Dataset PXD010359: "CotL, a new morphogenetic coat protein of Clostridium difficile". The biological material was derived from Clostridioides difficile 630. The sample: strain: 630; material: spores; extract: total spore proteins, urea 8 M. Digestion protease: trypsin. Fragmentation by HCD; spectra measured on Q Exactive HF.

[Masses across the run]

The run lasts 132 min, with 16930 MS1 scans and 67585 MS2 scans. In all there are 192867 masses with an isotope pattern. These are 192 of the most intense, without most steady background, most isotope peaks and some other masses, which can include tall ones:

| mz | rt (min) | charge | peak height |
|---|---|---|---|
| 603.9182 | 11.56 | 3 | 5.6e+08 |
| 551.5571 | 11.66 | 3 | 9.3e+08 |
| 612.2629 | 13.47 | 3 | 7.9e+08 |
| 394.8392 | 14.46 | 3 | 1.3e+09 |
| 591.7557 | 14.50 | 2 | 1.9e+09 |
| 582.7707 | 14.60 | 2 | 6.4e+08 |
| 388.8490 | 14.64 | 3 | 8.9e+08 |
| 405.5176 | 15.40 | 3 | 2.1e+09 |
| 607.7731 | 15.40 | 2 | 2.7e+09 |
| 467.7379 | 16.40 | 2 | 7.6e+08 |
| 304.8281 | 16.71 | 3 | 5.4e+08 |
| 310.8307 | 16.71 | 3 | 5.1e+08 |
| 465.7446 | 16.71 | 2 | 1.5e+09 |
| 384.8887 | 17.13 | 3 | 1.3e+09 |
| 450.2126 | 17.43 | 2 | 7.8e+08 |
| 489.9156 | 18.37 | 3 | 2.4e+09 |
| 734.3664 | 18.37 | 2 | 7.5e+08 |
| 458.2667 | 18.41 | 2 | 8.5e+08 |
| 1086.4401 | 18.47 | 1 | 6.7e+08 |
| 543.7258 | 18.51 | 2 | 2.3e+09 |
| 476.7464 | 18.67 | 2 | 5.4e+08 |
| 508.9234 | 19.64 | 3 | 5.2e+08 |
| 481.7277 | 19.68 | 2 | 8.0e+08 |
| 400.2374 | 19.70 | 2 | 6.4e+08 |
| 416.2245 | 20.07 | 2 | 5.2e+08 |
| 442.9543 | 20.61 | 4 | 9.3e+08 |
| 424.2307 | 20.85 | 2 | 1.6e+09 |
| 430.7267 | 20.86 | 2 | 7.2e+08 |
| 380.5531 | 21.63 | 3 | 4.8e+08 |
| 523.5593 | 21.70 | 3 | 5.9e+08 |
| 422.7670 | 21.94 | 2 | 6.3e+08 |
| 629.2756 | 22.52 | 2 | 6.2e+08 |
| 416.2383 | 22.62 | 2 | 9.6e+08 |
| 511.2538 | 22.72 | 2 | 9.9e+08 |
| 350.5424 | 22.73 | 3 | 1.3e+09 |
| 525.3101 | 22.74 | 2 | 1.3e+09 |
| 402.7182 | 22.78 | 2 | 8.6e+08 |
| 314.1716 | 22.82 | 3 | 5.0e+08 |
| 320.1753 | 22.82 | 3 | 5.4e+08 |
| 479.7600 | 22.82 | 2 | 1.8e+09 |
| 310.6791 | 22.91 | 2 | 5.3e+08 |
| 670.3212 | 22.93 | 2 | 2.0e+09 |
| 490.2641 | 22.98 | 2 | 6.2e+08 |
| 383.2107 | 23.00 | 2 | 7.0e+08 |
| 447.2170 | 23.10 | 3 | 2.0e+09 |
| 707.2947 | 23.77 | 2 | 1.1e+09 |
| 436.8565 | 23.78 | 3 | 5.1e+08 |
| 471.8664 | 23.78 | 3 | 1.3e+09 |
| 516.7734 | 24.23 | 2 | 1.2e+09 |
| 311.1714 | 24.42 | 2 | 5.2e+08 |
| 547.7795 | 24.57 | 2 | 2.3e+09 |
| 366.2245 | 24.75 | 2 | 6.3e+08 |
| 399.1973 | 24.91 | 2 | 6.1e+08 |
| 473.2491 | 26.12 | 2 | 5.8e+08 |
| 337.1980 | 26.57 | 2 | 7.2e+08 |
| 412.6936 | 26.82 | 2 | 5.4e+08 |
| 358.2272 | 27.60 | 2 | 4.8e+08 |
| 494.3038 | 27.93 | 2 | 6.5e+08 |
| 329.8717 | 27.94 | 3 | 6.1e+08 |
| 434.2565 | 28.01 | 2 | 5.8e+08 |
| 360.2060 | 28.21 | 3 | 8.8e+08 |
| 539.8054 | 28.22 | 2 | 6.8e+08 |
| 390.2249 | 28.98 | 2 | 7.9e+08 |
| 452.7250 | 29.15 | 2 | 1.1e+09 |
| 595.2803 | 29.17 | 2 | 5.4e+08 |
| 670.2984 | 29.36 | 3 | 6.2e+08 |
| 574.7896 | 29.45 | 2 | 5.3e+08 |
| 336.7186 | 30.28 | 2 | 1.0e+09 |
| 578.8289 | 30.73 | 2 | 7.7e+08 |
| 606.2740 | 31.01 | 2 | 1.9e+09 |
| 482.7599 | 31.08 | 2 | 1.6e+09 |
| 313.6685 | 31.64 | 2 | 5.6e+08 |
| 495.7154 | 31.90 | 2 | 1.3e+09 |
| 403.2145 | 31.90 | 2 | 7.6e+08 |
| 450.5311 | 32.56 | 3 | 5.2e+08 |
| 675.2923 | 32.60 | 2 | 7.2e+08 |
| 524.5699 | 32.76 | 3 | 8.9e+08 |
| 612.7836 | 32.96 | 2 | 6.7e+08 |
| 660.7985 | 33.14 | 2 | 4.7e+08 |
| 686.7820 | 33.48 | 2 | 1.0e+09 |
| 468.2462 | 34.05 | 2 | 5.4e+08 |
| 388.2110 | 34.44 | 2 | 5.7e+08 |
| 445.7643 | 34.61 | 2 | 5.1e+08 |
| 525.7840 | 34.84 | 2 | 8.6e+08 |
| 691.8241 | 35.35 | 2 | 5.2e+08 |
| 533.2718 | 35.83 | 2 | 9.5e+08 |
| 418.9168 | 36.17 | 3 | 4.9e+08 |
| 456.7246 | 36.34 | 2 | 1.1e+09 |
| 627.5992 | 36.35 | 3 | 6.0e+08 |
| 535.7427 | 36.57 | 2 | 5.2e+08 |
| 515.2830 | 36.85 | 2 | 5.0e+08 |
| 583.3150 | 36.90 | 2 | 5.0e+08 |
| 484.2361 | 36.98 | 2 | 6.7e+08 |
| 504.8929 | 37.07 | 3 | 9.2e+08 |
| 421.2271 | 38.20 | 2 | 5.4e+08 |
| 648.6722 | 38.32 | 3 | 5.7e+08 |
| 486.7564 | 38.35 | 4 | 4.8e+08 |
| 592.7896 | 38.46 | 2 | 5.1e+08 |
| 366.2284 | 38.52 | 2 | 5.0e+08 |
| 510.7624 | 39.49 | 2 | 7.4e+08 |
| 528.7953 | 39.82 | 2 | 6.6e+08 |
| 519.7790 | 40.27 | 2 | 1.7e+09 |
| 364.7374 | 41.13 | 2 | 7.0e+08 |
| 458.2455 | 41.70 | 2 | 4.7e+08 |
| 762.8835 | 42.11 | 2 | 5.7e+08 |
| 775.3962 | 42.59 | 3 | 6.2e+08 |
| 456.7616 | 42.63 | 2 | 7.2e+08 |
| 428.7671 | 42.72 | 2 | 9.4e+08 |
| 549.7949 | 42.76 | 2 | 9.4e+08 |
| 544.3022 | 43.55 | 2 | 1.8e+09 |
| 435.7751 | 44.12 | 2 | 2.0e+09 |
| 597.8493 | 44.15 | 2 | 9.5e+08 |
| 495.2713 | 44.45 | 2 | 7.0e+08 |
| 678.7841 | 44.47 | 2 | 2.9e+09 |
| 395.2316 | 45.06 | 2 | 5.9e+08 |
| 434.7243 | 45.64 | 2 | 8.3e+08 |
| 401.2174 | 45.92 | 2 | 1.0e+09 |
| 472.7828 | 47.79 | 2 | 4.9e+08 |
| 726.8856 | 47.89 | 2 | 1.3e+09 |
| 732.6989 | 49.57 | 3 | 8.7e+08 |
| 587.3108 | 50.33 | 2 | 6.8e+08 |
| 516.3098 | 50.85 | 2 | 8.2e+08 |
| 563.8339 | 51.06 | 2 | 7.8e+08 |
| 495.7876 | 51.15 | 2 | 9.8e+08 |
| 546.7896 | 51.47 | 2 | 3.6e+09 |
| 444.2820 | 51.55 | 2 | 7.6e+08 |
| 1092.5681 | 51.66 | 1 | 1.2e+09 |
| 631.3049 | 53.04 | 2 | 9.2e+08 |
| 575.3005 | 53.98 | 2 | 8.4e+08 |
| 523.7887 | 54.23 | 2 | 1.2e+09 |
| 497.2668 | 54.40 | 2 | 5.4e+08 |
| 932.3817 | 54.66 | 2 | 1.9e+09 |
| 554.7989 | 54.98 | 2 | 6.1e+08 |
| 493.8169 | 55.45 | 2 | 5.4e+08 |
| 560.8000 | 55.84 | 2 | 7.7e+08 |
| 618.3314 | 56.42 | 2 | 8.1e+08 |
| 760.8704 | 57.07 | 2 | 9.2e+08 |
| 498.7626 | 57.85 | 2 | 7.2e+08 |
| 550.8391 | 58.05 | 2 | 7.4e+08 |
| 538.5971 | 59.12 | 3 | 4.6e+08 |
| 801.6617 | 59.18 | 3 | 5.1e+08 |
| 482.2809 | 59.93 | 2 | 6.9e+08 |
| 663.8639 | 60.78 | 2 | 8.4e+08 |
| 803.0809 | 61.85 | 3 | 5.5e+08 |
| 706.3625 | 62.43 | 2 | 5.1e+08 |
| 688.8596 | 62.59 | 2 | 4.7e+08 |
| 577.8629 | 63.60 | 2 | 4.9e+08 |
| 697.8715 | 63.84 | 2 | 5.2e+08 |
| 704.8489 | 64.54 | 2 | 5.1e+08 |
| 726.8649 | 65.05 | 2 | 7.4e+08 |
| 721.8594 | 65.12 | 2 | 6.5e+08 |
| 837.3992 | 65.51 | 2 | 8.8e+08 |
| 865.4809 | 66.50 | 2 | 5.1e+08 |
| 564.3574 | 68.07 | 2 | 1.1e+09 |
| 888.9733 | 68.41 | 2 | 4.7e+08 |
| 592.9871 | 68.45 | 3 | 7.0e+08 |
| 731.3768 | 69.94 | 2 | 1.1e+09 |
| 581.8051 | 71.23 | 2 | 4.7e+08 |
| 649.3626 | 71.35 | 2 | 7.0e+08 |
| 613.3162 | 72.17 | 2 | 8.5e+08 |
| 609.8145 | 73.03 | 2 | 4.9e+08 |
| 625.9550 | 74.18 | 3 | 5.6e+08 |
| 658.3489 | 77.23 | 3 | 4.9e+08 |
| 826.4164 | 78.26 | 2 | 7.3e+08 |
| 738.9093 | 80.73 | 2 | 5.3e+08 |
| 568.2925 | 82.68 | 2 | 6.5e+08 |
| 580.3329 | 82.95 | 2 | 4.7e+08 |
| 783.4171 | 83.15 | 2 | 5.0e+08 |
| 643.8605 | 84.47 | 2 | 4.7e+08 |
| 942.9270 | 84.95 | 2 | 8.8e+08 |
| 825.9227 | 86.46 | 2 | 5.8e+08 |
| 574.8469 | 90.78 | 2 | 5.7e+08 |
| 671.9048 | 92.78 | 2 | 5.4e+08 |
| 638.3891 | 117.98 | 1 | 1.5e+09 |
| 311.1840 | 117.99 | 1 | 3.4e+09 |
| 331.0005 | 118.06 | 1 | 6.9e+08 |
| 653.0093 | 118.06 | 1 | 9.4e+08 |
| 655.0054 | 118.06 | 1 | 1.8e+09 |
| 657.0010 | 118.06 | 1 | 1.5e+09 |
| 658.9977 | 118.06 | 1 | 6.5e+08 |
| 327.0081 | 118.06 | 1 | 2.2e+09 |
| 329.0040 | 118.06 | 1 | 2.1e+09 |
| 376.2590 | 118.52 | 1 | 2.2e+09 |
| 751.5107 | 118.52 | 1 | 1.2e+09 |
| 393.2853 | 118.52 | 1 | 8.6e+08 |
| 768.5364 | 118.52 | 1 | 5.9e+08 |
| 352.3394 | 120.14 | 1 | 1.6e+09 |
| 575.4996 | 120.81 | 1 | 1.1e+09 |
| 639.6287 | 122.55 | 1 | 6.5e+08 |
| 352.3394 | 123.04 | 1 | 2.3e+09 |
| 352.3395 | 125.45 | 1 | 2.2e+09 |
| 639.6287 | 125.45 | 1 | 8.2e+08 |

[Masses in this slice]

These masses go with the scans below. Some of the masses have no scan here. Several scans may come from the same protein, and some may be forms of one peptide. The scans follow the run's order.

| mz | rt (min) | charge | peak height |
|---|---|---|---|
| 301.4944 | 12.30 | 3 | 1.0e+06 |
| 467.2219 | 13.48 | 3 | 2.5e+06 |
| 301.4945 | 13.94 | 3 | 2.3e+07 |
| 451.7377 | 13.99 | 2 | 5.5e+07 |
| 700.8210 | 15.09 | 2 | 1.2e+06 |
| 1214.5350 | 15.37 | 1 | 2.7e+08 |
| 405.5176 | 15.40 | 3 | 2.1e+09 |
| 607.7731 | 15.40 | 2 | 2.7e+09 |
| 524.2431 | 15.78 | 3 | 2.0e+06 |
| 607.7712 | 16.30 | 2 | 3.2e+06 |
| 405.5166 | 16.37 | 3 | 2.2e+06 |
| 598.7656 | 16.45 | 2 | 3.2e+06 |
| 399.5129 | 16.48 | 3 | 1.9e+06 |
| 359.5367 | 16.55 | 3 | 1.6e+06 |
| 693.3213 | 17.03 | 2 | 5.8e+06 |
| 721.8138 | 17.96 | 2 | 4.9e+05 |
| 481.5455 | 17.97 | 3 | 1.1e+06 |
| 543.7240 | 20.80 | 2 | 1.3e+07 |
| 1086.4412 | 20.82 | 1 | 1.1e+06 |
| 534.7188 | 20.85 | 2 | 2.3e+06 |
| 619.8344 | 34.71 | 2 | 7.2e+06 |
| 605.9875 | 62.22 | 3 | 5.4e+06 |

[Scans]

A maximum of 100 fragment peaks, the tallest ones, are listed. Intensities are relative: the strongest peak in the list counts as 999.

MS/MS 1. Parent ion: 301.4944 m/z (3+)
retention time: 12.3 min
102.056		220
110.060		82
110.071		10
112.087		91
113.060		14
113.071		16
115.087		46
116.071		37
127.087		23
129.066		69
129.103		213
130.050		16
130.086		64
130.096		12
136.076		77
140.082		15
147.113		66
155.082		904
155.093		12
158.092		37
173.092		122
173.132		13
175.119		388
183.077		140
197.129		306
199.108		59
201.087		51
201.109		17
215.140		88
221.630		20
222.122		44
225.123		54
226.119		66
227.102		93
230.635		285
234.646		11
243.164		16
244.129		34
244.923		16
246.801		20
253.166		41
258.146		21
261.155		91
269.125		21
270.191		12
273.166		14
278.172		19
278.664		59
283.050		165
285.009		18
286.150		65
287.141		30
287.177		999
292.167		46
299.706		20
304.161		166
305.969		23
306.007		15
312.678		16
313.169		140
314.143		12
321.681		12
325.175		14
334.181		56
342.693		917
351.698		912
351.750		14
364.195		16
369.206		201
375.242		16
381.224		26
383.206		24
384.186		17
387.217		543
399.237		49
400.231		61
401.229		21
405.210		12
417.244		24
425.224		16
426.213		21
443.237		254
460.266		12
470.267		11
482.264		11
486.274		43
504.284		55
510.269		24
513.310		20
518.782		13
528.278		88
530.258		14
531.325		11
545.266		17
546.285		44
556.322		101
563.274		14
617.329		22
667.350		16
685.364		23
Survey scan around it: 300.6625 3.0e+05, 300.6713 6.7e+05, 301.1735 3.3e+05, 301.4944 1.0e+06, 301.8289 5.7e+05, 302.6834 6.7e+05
Top hit: EAEIRER (confidence 0.99)
Peak labels:
175.119  y1
304.161  y2
460.266  y3
230.635  y3++
287.177  y4++
351.698  y5++
387.217  y6++
201.087  b2
158.092  y1-NH3
286.150  y2-H2O
443.237  y3-NH3
221.630  y3-H2O++
222.122  y3-NH3++
556.322  y4-NH3
278.172  y4-H2O++
278.664  y4-NH3++
685.364  y5-NH3
342.693  y5-H2O++
183.077  b2-H2O
102.056  a1
173.092  a2
270.191  int(IR)
381.224  int(EIR-H2O)
399.237  int(EIR)
528.278  int(EIRE)
112.087  immonium R-NH3

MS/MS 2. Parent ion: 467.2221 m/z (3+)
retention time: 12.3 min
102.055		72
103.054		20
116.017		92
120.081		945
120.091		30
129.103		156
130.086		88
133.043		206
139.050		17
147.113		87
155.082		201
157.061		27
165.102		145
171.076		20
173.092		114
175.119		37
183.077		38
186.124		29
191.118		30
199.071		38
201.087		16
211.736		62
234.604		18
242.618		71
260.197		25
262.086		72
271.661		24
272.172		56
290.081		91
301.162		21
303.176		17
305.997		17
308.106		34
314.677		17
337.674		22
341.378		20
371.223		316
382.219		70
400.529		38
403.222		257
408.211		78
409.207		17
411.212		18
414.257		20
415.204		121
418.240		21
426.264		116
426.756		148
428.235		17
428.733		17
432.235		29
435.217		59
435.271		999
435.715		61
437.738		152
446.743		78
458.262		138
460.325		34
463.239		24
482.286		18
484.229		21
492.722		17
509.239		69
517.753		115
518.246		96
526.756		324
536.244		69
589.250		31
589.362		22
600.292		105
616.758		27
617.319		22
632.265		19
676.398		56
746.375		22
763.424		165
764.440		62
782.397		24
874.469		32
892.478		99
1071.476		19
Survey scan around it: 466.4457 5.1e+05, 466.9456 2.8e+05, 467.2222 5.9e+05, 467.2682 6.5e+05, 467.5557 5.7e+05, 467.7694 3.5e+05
Top hit: EAFC(cam)ESSEK(cam)KK (confidence 0.40); alternatively EAFC(cam)ESSEKK(cam)K (confidence 0.35)
These differ only in where the modification sits.
Peak labels (first sequence):
147.113  y1
460.325  y3
589.362  y4
676.398  y5
763.424  y6
382.219  y6++
892.478  y7
446.743  y7++
526.756  y8++
600.292  y9++
400.529  y9+++
201.087  b2
129.103  y1-H2O
130.086  y1-NH3
874.469  y7-H2O
437.738  y7-H2O++
517.753  y8-H2O++
518.246  y8-NH3++
183.077  b2-H2O
102.055  a1
173.092  a2
120.081  immonium F
133.043  immonium C(cam)

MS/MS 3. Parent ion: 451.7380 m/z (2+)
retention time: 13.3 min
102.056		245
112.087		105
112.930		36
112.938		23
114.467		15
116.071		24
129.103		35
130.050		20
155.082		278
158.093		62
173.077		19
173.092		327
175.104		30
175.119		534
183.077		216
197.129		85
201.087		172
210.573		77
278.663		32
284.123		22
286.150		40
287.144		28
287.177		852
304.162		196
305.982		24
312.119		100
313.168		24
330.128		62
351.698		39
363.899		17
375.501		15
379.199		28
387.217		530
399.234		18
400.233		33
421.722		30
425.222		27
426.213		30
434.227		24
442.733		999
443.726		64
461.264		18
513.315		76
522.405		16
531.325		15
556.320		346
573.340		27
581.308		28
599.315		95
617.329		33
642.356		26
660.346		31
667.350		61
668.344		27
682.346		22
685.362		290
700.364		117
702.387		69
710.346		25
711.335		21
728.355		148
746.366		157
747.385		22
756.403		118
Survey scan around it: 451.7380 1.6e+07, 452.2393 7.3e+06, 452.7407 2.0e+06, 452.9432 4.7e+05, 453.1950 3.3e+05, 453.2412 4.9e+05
The same neutral mass as scan 1, at another charge. Recurring here: scan 1's b2, y1, y2, y4++, y5++ and y6++.
Top hit: EAEIRER (confidence 0.95)
Peak labels:
175.119  y1
304.162  y2
573.340  y4
287.177  y4++
702.387  y5
351.698  y5++
387.217  y6++
201.087  b2
330.128  b3
599.315  b5
728.355  b6
158.093  y1-NH3
286.150  y2-H2O
556.320  y4-NH3
278.663  y4-NH3++
685.362  y5-NH3
756.403  y6-NH3
183.077  b2-H2O
312.119  b3-H2O
581.308  b5-H2O
710.346  b6-H2O
711.335  b6-NH3
102.056  a1
173.092  a2
700.364  a6
442.733  precursor-H2O++
399.234  int(EIR)
112.087  immonium R-NH3

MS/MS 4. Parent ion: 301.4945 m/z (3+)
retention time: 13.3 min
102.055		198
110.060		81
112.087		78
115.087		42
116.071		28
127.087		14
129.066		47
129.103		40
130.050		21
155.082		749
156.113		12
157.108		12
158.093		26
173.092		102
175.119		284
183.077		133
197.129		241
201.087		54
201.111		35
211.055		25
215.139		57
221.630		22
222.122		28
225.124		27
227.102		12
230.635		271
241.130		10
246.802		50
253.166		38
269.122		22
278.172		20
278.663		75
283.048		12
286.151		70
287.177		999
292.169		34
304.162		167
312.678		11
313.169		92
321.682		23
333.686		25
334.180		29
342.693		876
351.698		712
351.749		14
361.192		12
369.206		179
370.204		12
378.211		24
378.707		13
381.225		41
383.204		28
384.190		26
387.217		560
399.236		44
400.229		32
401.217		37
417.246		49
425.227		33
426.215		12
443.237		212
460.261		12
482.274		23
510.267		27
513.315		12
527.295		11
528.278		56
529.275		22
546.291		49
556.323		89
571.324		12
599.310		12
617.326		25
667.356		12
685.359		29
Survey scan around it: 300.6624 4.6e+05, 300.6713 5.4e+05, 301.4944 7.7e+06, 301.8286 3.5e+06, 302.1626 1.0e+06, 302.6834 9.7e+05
The same neutral mass as scan 3, in a different charge state and at about the same time. The peaks in common include scan 3's b2, b5, y1, y2, y4++, y5++ and y6++.
Top hit: EAEIRER (confidence 0.99)
Peak labels:
175.119  y1
304.162  y2
460.261  y3
230.635  y3++
287.177  y4++
351.698  y5++
387.217  y6++
201.087  b2
599.310  b5
157.108  y1-H2O
158.093  y1-NH3
286.151  y2-H2O
443.237  y3-NH3
221.630  y3-H2O++
222.122  y3-NH3++
556.323  y4-NH3
278.172  y4-H2O++
278.663  y4-NH3++
685.359  y5-NH3
342.693  y5-H2O++
378.211  y6-H2O++
378.707  y6-NH3++
183.077  b2-H2O
102.055  a1
173.092  a2
571.324  a5
381.225  int(EIR-H2O)
399.236  int(EIR)
528.278  int(EIRE)
112.087  immonium R-NH3

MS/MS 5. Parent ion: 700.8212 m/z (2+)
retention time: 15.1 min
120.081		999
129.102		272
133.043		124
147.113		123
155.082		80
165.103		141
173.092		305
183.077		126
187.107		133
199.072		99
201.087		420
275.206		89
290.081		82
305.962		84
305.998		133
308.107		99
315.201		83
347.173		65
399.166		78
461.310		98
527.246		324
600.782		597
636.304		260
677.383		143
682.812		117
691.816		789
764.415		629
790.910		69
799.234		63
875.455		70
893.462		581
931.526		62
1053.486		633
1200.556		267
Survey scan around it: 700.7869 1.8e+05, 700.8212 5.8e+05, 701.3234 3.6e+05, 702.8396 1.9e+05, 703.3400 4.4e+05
Top hit: EAFC(cam)ESSEK(cm)KK (confidence 0.55); alternatively EAFC(cam)ESSEKK(cm)K (confidence 0.15)
These differ only in where the modification sits.
Peak labels (first sequence):
147.113  y1
275.206  y2
461.310  y3
677.383  y5
764.415  y6
893.462  y7
1053.486  y8
527.246  y8++
1200.556  y9
600.782  y9++
636.304  y10++
201.087  b2
129.102  y1-H2O
183.077  b2-H2O
173.092  a2
691.816  precursor-H2O++
290.081  int(C(cam)E)
308.107  int(FC(cam))
315.201  int(K(cm)K)
120.081  immonium F
133.043  immonium C(cam)

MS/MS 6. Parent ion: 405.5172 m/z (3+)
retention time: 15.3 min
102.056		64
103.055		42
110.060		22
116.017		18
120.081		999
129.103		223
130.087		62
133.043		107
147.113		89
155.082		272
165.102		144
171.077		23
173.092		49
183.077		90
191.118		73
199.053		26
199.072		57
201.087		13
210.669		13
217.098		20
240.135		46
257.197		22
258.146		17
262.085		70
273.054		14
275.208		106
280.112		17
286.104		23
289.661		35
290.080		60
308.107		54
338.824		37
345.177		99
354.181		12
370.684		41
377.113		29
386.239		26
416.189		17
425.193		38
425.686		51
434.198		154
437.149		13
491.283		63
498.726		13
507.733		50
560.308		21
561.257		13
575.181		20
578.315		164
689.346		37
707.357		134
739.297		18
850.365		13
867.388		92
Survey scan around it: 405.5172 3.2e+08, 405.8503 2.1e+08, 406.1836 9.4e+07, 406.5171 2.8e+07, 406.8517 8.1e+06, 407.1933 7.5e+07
Top hit: EAFC(cam)ESSEKK (confidence 0.99)
Peak labels:
147.113  y1
275.208  y2
491.283  y4
578.315  y5
289.661  y5++
707.357  y6
354.181  y6++
867.388  y7
434.198  y7++
507.733  y8++
338.824  y8+++
201.087  b2
129.103  y1-H2O
130.087  y1-NH3
257.197  y2-H2O
386.239  y3-H2O
560.308  y5-H2O
689.346  y6-H2O
345.177  y6-H2O++
850.365  y7-NH3
425.193  y7-H2O++
425.686  y7-NH3++
498.726  y8-H2O++
183.077  b2-H2O
102.056  a1
173.092  a2
240.135  int(EK-H2O)
258.146  int(EK)
262.085  int(C(cam)E-CO)
280.112  int(FC(cam)-CO)
290.080  int(C(cam)E)
308.107  int(FC(cam))
377.113  int(C(cam)ES)
437.149  int(FC(cam)E)
120.081  immonium F
133.043  immonium C(cam)

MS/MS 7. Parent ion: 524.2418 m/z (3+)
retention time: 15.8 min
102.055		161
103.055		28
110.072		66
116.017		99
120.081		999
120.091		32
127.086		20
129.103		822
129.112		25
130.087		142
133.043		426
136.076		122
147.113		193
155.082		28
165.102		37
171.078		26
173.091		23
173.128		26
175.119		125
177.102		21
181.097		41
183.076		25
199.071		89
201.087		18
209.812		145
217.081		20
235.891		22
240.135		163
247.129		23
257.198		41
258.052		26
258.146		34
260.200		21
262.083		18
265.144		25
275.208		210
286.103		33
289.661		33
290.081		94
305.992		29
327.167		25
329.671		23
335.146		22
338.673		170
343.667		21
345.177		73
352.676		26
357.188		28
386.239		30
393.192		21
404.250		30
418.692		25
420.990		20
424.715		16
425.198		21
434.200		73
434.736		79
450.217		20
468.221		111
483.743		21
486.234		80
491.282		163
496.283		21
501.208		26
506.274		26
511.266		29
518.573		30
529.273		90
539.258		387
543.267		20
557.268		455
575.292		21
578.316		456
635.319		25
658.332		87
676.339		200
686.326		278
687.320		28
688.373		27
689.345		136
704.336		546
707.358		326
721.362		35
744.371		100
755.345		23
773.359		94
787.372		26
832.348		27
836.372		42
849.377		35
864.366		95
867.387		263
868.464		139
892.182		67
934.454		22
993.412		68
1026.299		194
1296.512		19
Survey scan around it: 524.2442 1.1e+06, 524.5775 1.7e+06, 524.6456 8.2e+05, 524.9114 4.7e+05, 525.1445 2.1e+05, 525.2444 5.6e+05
Relative to scan 6, the neutral mass is about 356.17 Da heavier. Recurring here: that scan's y1, y2, y4, y5, y5++, y6, y7 and y7++.
Top hit: EAREAFC(cam)ESSEKK (confidence 0.99)
Peak labels:
147.113  y1
275.208  y2
404.250  y3
491.282  y4
578.316  y5
289.661  y5++
707.358  y6
867.387  y7
434.200  y7++
201.087  b2
357.188  b3
486.234  b4
557.268  b5
704.336  b6
864.366  b7
993.412  b8
1296.512  b11
129.103  y1-H2O
130.087  y1-NH3
257.198  y2-H2O
386.239  y3-H2O
689.345  y6-H2O
345.177  y6-H2O++
849.377  y7-H2O
183.076  b2-H2O
468.221  b4-H2O
539.258  b5-H2O
686.326  b6-H2O
343.667  b6-H2O++
102.055  a1
173.091  a2
529.273  a5
676.339  a6
836.372  a7
518.573  precursor-NH3+++
199.071  int(ES-H2O)
217.081  int(ES)
240.135  int(EK-H2O)
258.146  int(EK)
262.083  int(C(cam)E-CO)
290.081  int(C(cam)E)
120.081  immonium F
129.112  immonium R
133.043  immonium C(cam)

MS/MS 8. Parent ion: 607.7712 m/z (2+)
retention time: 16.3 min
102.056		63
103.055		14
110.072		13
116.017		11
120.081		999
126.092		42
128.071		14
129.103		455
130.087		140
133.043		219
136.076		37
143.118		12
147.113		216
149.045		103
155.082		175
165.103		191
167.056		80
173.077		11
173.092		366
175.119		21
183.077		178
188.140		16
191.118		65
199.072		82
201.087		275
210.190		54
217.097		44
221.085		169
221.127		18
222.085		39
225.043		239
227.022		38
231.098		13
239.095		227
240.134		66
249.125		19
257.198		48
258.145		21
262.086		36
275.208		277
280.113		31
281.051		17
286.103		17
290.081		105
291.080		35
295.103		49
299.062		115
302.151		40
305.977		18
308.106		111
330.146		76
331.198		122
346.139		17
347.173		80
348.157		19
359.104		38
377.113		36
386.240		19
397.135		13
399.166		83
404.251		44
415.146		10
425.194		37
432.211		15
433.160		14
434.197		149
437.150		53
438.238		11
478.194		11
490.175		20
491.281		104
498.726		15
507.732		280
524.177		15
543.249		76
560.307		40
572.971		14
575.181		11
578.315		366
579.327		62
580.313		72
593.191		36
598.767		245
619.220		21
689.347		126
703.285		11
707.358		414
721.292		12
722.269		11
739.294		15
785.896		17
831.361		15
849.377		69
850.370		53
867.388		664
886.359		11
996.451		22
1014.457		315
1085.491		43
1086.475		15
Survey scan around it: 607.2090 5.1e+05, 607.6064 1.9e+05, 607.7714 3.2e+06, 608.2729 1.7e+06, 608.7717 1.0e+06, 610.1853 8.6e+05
Same neutral mass as scan 6, in a different charge state. Shared peaks include that scan's y1, y2, y4, y5, y6, y7, y7++ and y8++.
Top hit: EAFC(cam)ESSEKK (confidence 0.99)
Peak labels:
147.113  y1
275.208  y2
404.251  y3
491.281  y4
578.315  y5
707.358  y6
867.388  y7
434.197  y7++
1014.457  y8
507.732  y8++
1085.491  y9
543.249  y9++
201.087  b2
348.157  b3
129.103  y1-H2O
130.087  y1-NH3
257.198  y2-H2O
386.240  y3-H2O
560.307  y5-H2O
689.347  y6-H2O
849.377  y7-H2O
850.370  y7-NH3
425.194  y7-H2O++
996.451  y8-H2O
498.726  y8-H2O++
183.077  b2-H2O
330.146  b3-H2O
490.175  b4-H2O
619.220  b5-H2O
102.056  a1
173.092  a2
598.767  precursor-H2O++
240.134  int(EK-H2O)
258.145  int(EK)
262.086  int(C(cam)E-CO)
280.113  int(FC(cam)-CO)
290.081  int(C(cam)E)
308.106  int(FC(cam))
359.104  int(C(cam)ES-H2O)
377.113  int(C(cam)ES)
432.211  int(SSEK)
433.160  int(ESSE)
437.150  int(FC(cam)E)
524.177  int(FC(cam)ES)
120.081  immonium F
133.043  immonium C(cam)

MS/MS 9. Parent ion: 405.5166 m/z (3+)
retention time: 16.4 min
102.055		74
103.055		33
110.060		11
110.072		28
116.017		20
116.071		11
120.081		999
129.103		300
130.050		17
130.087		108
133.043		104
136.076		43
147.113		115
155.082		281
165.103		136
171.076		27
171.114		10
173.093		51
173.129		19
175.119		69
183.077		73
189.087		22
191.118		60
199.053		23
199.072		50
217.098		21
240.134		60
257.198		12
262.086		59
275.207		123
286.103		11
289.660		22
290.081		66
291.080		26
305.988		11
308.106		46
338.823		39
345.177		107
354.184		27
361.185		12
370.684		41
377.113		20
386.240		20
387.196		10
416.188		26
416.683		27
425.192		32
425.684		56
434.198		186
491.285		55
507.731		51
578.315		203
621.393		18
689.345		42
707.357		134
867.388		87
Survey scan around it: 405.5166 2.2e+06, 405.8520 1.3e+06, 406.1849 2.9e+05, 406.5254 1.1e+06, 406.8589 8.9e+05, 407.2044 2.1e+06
Same neutral mass as scan 8, at another charge and at about the same time. Recurring here: scan 8's y1, y2, y4, y5, y6, y7, y7++ and y8++.
Top hit: EAFC(cam)ESSEKK (confidence 0.99)
Peak labels:
147.113  y1
275.207  y2
491.285  y4
578.315  y5
289.660  y5++
707.357  y6
354.184  y6++
867.388  y7
434.198  y7++
507.731  y8++
338.823  y8+++
129.103  y1-H2O
130.087  y1-NH3
257.198  y2-H2O
386.240  y3-H2O
689.345  y6-H2O
345.177  y6-H2O++
425.192  y7-H2O++
425.684  y7-NH3++
183.077  b2-H2O
102.055  a1
173.093  a2
262.086  int(C(cam)E-CO)
290.081  int(C(cam)E)
308.106  int(FC(cam))
377.113  int(C(cam)ES)
120.081  immonium F
133.043  immonium C(cam)

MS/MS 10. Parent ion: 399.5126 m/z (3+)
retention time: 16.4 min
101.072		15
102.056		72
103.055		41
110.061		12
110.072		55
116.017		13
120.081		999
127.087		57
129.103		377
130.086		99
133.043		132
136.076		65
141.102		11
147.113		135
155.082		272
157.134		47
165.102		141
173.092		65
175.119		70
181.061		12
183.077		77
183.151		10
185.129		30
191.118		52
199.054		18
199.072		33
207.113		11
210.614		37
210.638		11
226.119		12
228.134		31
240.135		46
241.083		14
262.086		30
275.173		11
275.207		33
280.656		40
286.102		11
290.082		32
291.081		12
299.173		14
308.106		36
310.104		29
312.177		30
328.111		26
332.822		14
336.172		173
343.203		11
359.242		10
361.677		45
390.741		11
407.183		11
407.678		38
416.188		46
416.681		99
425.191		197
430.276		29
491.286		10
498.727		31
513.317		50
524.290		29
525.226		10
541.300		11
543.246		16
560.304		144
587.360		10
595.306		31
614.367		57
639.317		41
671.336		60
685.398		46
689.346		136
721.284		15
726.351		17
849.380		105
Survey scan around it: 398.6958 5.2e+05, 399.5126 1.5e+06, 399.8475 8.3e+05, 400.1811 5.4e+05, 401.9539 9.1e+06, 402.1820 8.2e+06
Relative to scan 8, this peptide measures about 18.01 Da lighter. Shared peaks include that scan's y1, y2 and y4. Shifted by that mass, divided by the ion's charge: that scan's y5 to 560.304, y6 to 689.346, y7 to 849.380, y7++ to 425.191, y8++ to 498.727.
Top hit: EAFC(cam)ES(-h2o)SEKK (confidence 0.70); alternatively EAFC(cam)ESSE(-h2o)KK (confidence 0.10); alternatively EAFC(cam)ESS(-h2o)EKK (confidence 0.05)
These differ only in where the modification sits.
Peak labels (first sequence):
147.113  y1
275.207  y2
491.286  y4
560.304  y5
280.656  y5++
689.346  y6
849.380  y7
425.191  y7++
498.727  y8++
332.822  y8+++
129.103  y1-H2O
130.086  y1-NH3
671.336  y6-H2O
336.172  y6-H2O++
416.188  y7-H2O++
416.681  y7-NH3++
183.077  b2-H2O
102.056  a1
173.092  a2
181.061  int(ES(-h2o)-H2O)
199.072  int(ES(-h2o))
262.086  int(C(cam)E-CO)
286.102  int(ES(-h2o)S)
290.082  int(C(cam)E)
308.106  int(FC(cam))
120.081  immonium F
133.043  immonium C(cam)

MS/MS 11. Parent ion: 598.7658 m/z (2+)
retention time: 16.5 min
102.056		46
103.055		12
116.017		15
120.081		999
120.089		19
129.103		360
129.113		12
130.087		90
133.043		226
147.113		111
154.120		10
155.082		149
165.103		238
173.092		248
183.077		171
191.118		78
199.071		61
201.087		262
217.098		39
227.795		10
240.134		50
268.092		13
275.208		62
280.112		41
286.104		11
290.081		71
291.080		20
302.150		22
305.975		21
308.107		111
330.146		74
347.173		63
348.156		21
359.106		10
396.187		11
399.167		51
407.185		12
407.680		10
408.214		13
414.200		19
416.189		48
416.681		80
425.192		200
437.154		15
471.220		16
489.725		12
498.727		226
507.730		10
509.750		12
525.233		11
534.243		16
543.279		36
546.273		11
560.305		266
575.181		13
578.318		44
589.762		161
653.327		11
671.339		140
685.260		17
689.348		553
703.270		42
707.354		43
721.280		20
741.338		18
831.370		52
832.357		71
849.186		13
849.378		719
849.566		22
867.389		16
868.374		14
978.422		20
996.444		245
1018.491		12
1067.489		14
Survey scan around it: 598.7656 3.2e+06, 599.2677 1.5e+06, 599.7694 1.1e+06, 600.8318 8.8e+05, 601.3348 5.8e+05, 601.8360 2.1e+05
Top hit: unknown

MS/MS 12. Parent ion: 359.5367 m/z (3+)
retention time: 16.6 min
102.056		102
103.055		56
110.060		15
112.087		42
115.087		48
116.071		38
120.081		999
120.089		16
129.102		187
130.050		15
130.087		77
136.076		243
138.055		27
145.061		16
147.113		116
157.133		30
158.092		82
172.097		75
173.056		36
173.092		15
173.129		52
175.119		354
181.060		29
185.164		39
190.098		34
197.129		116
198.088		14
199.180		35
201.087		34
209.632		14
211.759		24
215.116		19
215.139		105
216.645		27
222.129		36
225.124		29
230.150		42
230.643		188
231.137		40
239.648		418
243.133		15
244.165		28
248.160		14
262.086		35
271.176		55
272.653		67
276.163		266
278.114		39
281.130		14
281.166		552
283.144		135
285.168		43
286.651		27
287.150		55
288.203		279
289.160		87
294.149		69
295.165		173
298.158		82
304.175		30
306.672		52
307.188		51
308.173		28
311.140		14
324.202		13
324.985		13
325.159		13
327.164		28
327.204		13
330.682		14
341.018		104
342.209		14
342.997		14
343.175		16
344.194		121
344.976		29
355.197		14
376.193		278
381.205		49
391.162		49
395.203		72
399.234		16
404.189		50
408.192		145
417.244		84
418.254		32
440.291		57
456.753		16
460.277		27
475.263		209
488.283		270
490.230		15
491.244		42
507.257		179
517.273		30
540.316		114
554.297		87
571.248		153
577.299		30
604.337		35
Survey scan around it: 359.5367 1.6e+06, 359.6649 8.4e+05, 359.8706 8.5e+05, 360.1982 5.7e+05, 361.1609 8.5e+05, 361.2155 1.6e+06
Top hit: FRREAEIR (confidence 0.99)
Peak labels:
175.119  y1
288.203  y2
417.244  y3
488.283  y4
304.175  b2
460.277  b3
230.643  b3++
295.165  b4++
330.682  b5++
395.203  b6++
158.092  y1-NH3
271.176  y2-NH3
399.234  y3-H2O
456.753  y7-NH3++
287.150  b2-NH3
222.129  b3-NH3++
286.651  b4-NH3++
102.056  immonium E
112.087  immonium R-NH3
120.081  immonium F

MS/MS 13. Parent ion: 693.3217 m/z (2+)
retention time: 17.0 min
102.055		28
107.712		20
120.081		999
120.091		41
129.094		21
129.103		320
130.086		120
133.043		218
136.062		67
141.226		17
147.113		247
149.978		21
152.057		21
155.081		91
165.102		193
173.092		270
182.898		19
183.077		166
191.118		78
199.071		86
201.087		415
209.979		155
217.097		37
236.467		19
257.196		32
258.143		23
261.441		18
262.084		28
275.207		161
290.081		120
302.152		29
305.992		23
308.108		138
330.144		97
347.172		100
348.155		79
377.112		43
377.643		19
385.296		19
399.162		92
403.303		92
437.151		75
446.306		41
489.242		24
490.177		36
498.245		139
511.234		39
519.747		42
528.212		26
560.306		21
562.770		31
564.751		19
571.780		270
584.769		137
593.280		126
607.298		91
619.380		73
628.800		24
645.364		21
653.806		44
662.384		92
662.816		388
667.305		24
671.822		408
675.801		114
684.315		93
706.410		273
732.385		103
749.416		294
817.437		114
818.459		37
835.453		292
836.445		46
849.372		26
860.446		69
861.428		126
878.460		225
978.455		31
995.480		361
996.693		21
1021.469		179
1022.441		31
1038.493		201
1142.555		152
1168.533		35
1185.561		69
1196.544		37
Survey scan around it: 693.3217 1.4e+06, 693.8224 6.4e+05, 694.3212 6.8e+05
Compared with scan 6, the neutral mass is about 171.10 Da heavier. Shared peaks include scan 6's b2, y1 and y2. Shifted by that mass, divided by the ion's charge: scan 6's y4 to 662.384 (y5 here), y5 to 749.416 (y6 here), y6 to 878.460 (y7 here), y7 to 1038.493 (y8 here), y7++ to 519.747 (y8++ here).
Top hit: EAFC(cam)ESSEK(carb)KK (confidence 0.70)
Peak labels:
147.113  y1
275.207  y2
446.306  y3
662.384  y5
749.416  y6
878.460  y7
1038.493  y8
519.747  y8++
1185.561  y9
593.280  y9++
628.800  y10++
201.087  b2
348.155  b3
129.103  y1-H2O
130.086  y1-NH3
257.196  y2-H2O
645.364  y5-NH3
732.385  y6-NH3
860.446  y7-H2O
861.428  y7-NH3
1021.469  y8-NH3
511.234  y8-NH3++
1168.533  y9-NH3
584.769  y9-NH3++
183.077  b2-H2O
330.144  b3-H2O
490.177  b4-H2O
102.055  a1
173.092  a2
684.315  precursor-H2O++
262.084  int(C(cam)E-CO)
290.081  int(C(cam)E)
308.108  int(FC(cam))
377.112  int(C(cam)ES)
437.151  int(FC(cam)E)
120.081  immonium F
133.043  immonium C(cam)

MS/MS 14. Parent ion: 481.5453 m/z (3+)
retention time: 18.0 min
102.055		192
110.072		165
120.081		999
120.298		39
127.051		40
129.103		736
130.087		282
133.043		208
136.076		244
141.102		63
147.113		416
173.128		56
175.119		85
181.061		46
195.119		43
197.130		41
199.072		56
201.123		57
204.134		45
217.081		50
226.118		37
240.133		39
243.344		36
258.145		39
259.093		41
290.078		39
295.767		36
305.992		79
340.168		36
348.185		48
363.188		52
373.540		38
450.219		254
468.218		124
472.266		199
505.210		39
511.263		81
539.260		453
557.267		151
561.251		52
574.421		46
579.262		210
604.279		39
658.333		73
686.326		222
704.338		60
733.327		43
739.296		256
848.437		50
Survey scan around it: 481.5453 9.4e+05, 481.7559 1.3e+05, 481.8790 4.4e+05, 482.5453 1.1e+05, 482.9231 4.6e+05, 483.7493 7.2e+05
Relative to scan 7, the neutral mass is about 128.09 Da lighter. The peaks in common include that scan's b5, b6 and y1. Shifted by that mass: scan 7's y4 to 363.188 (y3 here), y5 to 450.219 (y4 here), y6 to 579.262 (y5 here), y7 to 739.296 (y6 here).
Top hit: EAREAFC(cam)ESSEK (confidence 0.99)
Peak labels:
147.113  y1
363.188  y3
450.219  y4
579.262  y5
739.296  y6
557.267  b5
704.338  b6
129.103  y1-H2O
130.087  y1-NH3
258.145  y2-H2O
561.251  y5-H2O
468.218  b4-H2O
539.260  b5-H2O
686.326  b6-H2O
102.055  a1
199.072  int(ES-H2O)
217.081  int(ES)
120.081  immonium F
133.043  immonium C(cam)

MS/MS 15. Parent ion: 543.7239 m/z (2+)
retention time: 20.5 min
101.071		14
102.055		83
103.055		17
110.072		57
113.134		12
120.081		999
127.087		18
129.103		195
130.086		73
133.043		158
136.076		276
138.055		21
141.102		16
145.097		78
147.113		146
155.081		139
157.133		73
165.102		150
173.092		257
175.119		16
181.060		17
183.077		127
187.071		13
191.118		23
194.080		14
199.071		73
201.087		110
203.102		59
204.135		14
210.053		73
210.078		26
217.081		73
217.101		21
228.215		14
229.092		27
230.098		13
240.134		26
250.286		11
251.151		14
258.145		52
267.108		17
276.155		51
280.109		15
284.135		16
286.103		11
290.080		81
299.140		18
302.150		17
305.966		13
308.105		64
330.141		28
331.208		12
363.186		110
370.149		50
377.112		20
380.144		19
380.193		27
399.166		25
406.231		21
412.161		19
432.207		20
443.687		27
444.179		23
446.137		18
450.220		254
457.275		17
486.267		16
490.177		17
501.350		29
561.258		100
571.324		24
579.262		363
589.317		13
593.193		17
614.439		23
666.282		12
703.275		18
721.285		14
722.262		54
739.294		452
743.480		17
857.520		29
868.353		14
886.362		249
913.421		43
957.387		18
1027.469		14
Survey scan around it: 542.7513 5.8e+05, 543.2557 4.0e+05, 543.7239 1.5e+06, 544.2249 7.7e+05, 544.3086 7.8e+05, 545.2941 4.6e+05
Against scan 8, the neutral mass is about 128.09 Da lighter. Recurring here: scan 8's b2 and y1. Moved by the same mass: scan 8's y3 to 276.155 (y2 here), y4 to 363.186 (y3 here), y5 to 450.220 (y4 here), y6 to 579.262 (y5 here), y7 to 739.294 (y6 here).
Top hit: EAFC(cam)ESSEK (confidence 0.99)
Peak labels:
147.113  y1
276.155  y2
363.186  y3
450.220  y4
579.262  y5
739.294  y6
370.149  y6++
886.362  y7
443.687  y7++
201.087  b2
129.103  y1-H2O
130.086  y1-NH3
258.145  y2-H2O
432.207  y4-H2O
217.101  y4-NH3++
721.285  y6-H2O
722.262  y6-NH3
868.353  y7-H2O
183.077  b2-H2O
330.141  b3-H2O
490.177  b4-H2O
102.055  a1
173.092  a2
199.071  int(ES-H2O)
217.081  int(ES)
280.109  int(FC(cam)-CO)
290.080  int(C(cam)E)
308.105  int(FC(cam))
377.112  int(C(cam)ES)
120.081  immonium F
133.043  immonium C(cam)
Another precursor seems to contribute: TENEIVVRK/2 at m/z 544.31, with y4 501.350, y5 614.439, y6 743.480, y7 857.520

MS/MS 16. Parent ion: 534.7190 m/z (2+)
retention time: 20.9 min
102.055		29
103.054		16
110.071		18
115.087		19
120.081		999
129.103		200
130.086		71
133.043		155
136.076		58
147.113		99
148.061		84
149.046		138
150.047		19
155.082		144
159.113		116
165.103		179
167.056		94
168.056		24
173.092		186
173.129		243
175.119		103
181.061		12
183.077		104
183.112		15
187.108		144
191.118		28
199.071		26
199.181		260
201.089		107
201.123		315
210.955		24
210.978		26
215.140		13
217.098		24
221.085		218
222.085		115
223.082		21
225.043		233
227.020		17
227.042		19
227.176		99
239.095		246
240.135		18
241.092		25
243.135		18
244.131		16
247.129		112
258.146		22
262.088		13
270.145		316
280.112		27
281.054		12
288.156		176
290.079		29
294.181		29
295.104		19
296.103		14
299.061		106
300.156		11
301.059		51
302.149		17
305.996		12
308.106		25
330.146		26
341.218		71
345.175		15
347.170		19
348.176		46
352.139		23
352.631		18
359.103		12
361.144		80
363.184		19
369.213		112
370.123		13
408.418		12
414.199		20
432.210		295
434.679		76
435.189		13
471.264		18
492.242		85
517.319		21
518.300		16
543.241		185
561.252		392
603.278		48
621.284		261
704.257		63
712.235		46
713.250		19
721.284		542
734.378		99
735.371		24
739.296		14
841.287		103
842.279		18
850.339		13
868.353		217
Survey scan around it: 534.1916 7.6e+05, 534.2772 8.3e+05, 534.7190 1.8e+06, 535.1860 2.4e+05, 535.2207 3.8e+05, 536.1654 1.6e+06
Top hit: unidentified

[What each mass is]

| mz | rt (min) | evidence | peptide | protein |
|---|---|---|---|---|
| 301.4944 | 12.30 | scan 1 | EAEIRER | Uncharacterized protein (Q186D6) |
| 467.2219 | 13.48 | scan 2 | EAFC(cam)ESSEK(cam)KK (only a guess) | Uncharacterized protein (Q186D6), if the peptide is right |
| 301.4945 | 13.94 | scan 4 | EAEIRER | Uncharacterized protein (Q186D6) |
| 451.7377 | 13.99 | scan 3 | EAEIRER | Uncharacterized protein (Q186D6) |
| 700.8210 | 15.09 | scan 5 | EAFC(cam)ESSEK(cm)KK (uncertain) | Uncharacterized protein (Q186D6), if the peptide is right |
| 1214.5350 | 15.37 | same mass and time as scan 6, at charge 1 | EAFC(cam)ESSEKK | Uncharacterized protein (Q186D6) |
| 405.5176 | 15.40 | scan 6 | EAFC(cam)ESSEKK | Uncharacterized protein (Q186D6) |
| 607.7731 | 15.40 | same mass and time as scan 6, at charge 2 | EAFC(cam)ESSEKK | Uncharacterized protein (Q186D6) |
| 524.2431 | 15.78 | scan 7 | EAREAFC(cam)ESSEKK | Uncharacterized protein (Q186D6) |
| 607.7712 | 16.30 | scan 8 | EAFC(cam)ESSEKK | Uncharacterized protein (Q186D6) |
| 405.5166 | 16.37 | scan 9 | EAFC(cam)ESSEKK | Uncharacterized protein (Q186D6) |
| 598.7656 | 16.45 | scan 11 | unknown | - |
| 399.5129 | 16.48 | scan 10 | EAFC(cam)ES(-h2o)SEKK (site uncertain) | Uncharacterized protein (Q186D6) |
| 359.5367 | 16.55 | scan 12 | FRREAEIR | Uncharacterized protein (Q186D6) |
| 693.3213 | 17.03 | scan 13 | EAFC(cam)ESSEK(carb)KK (uncertain) | Uncharacterized protein (Q186D6), if the peptide is right |
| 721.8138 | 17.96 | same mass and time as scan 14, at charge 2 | EAREAFC(cam)ESSEK | Uncharacterized protein (Q186D6) |
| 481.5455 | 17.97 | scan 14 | EAREAFC(cam)ESSEK | Uncharacterized protein (Q186D6) |
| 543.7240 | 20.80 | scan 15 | EAFC(cam)ESSEK | Uncharacterized protein (Q186D6) |
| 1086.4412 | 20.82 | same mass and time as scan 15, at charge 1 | EAFC(cam)ESSEK | Uncharacterized protein (Q186D6) |
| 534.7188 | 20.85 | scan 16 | unknown | - |
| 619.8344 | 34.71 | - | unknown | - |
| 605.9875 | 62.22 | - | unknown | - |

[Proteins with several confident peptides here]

- Scans 1, 3, 4, 6, 7, 8, 9, 10, 12, 14 and 15: 6 peptides of Uncharacterized protein (CD630_15810, Q186D6). These scans cover residues 61-83 of its 160 residues. Scans 2, 5 and 13 may belong here too.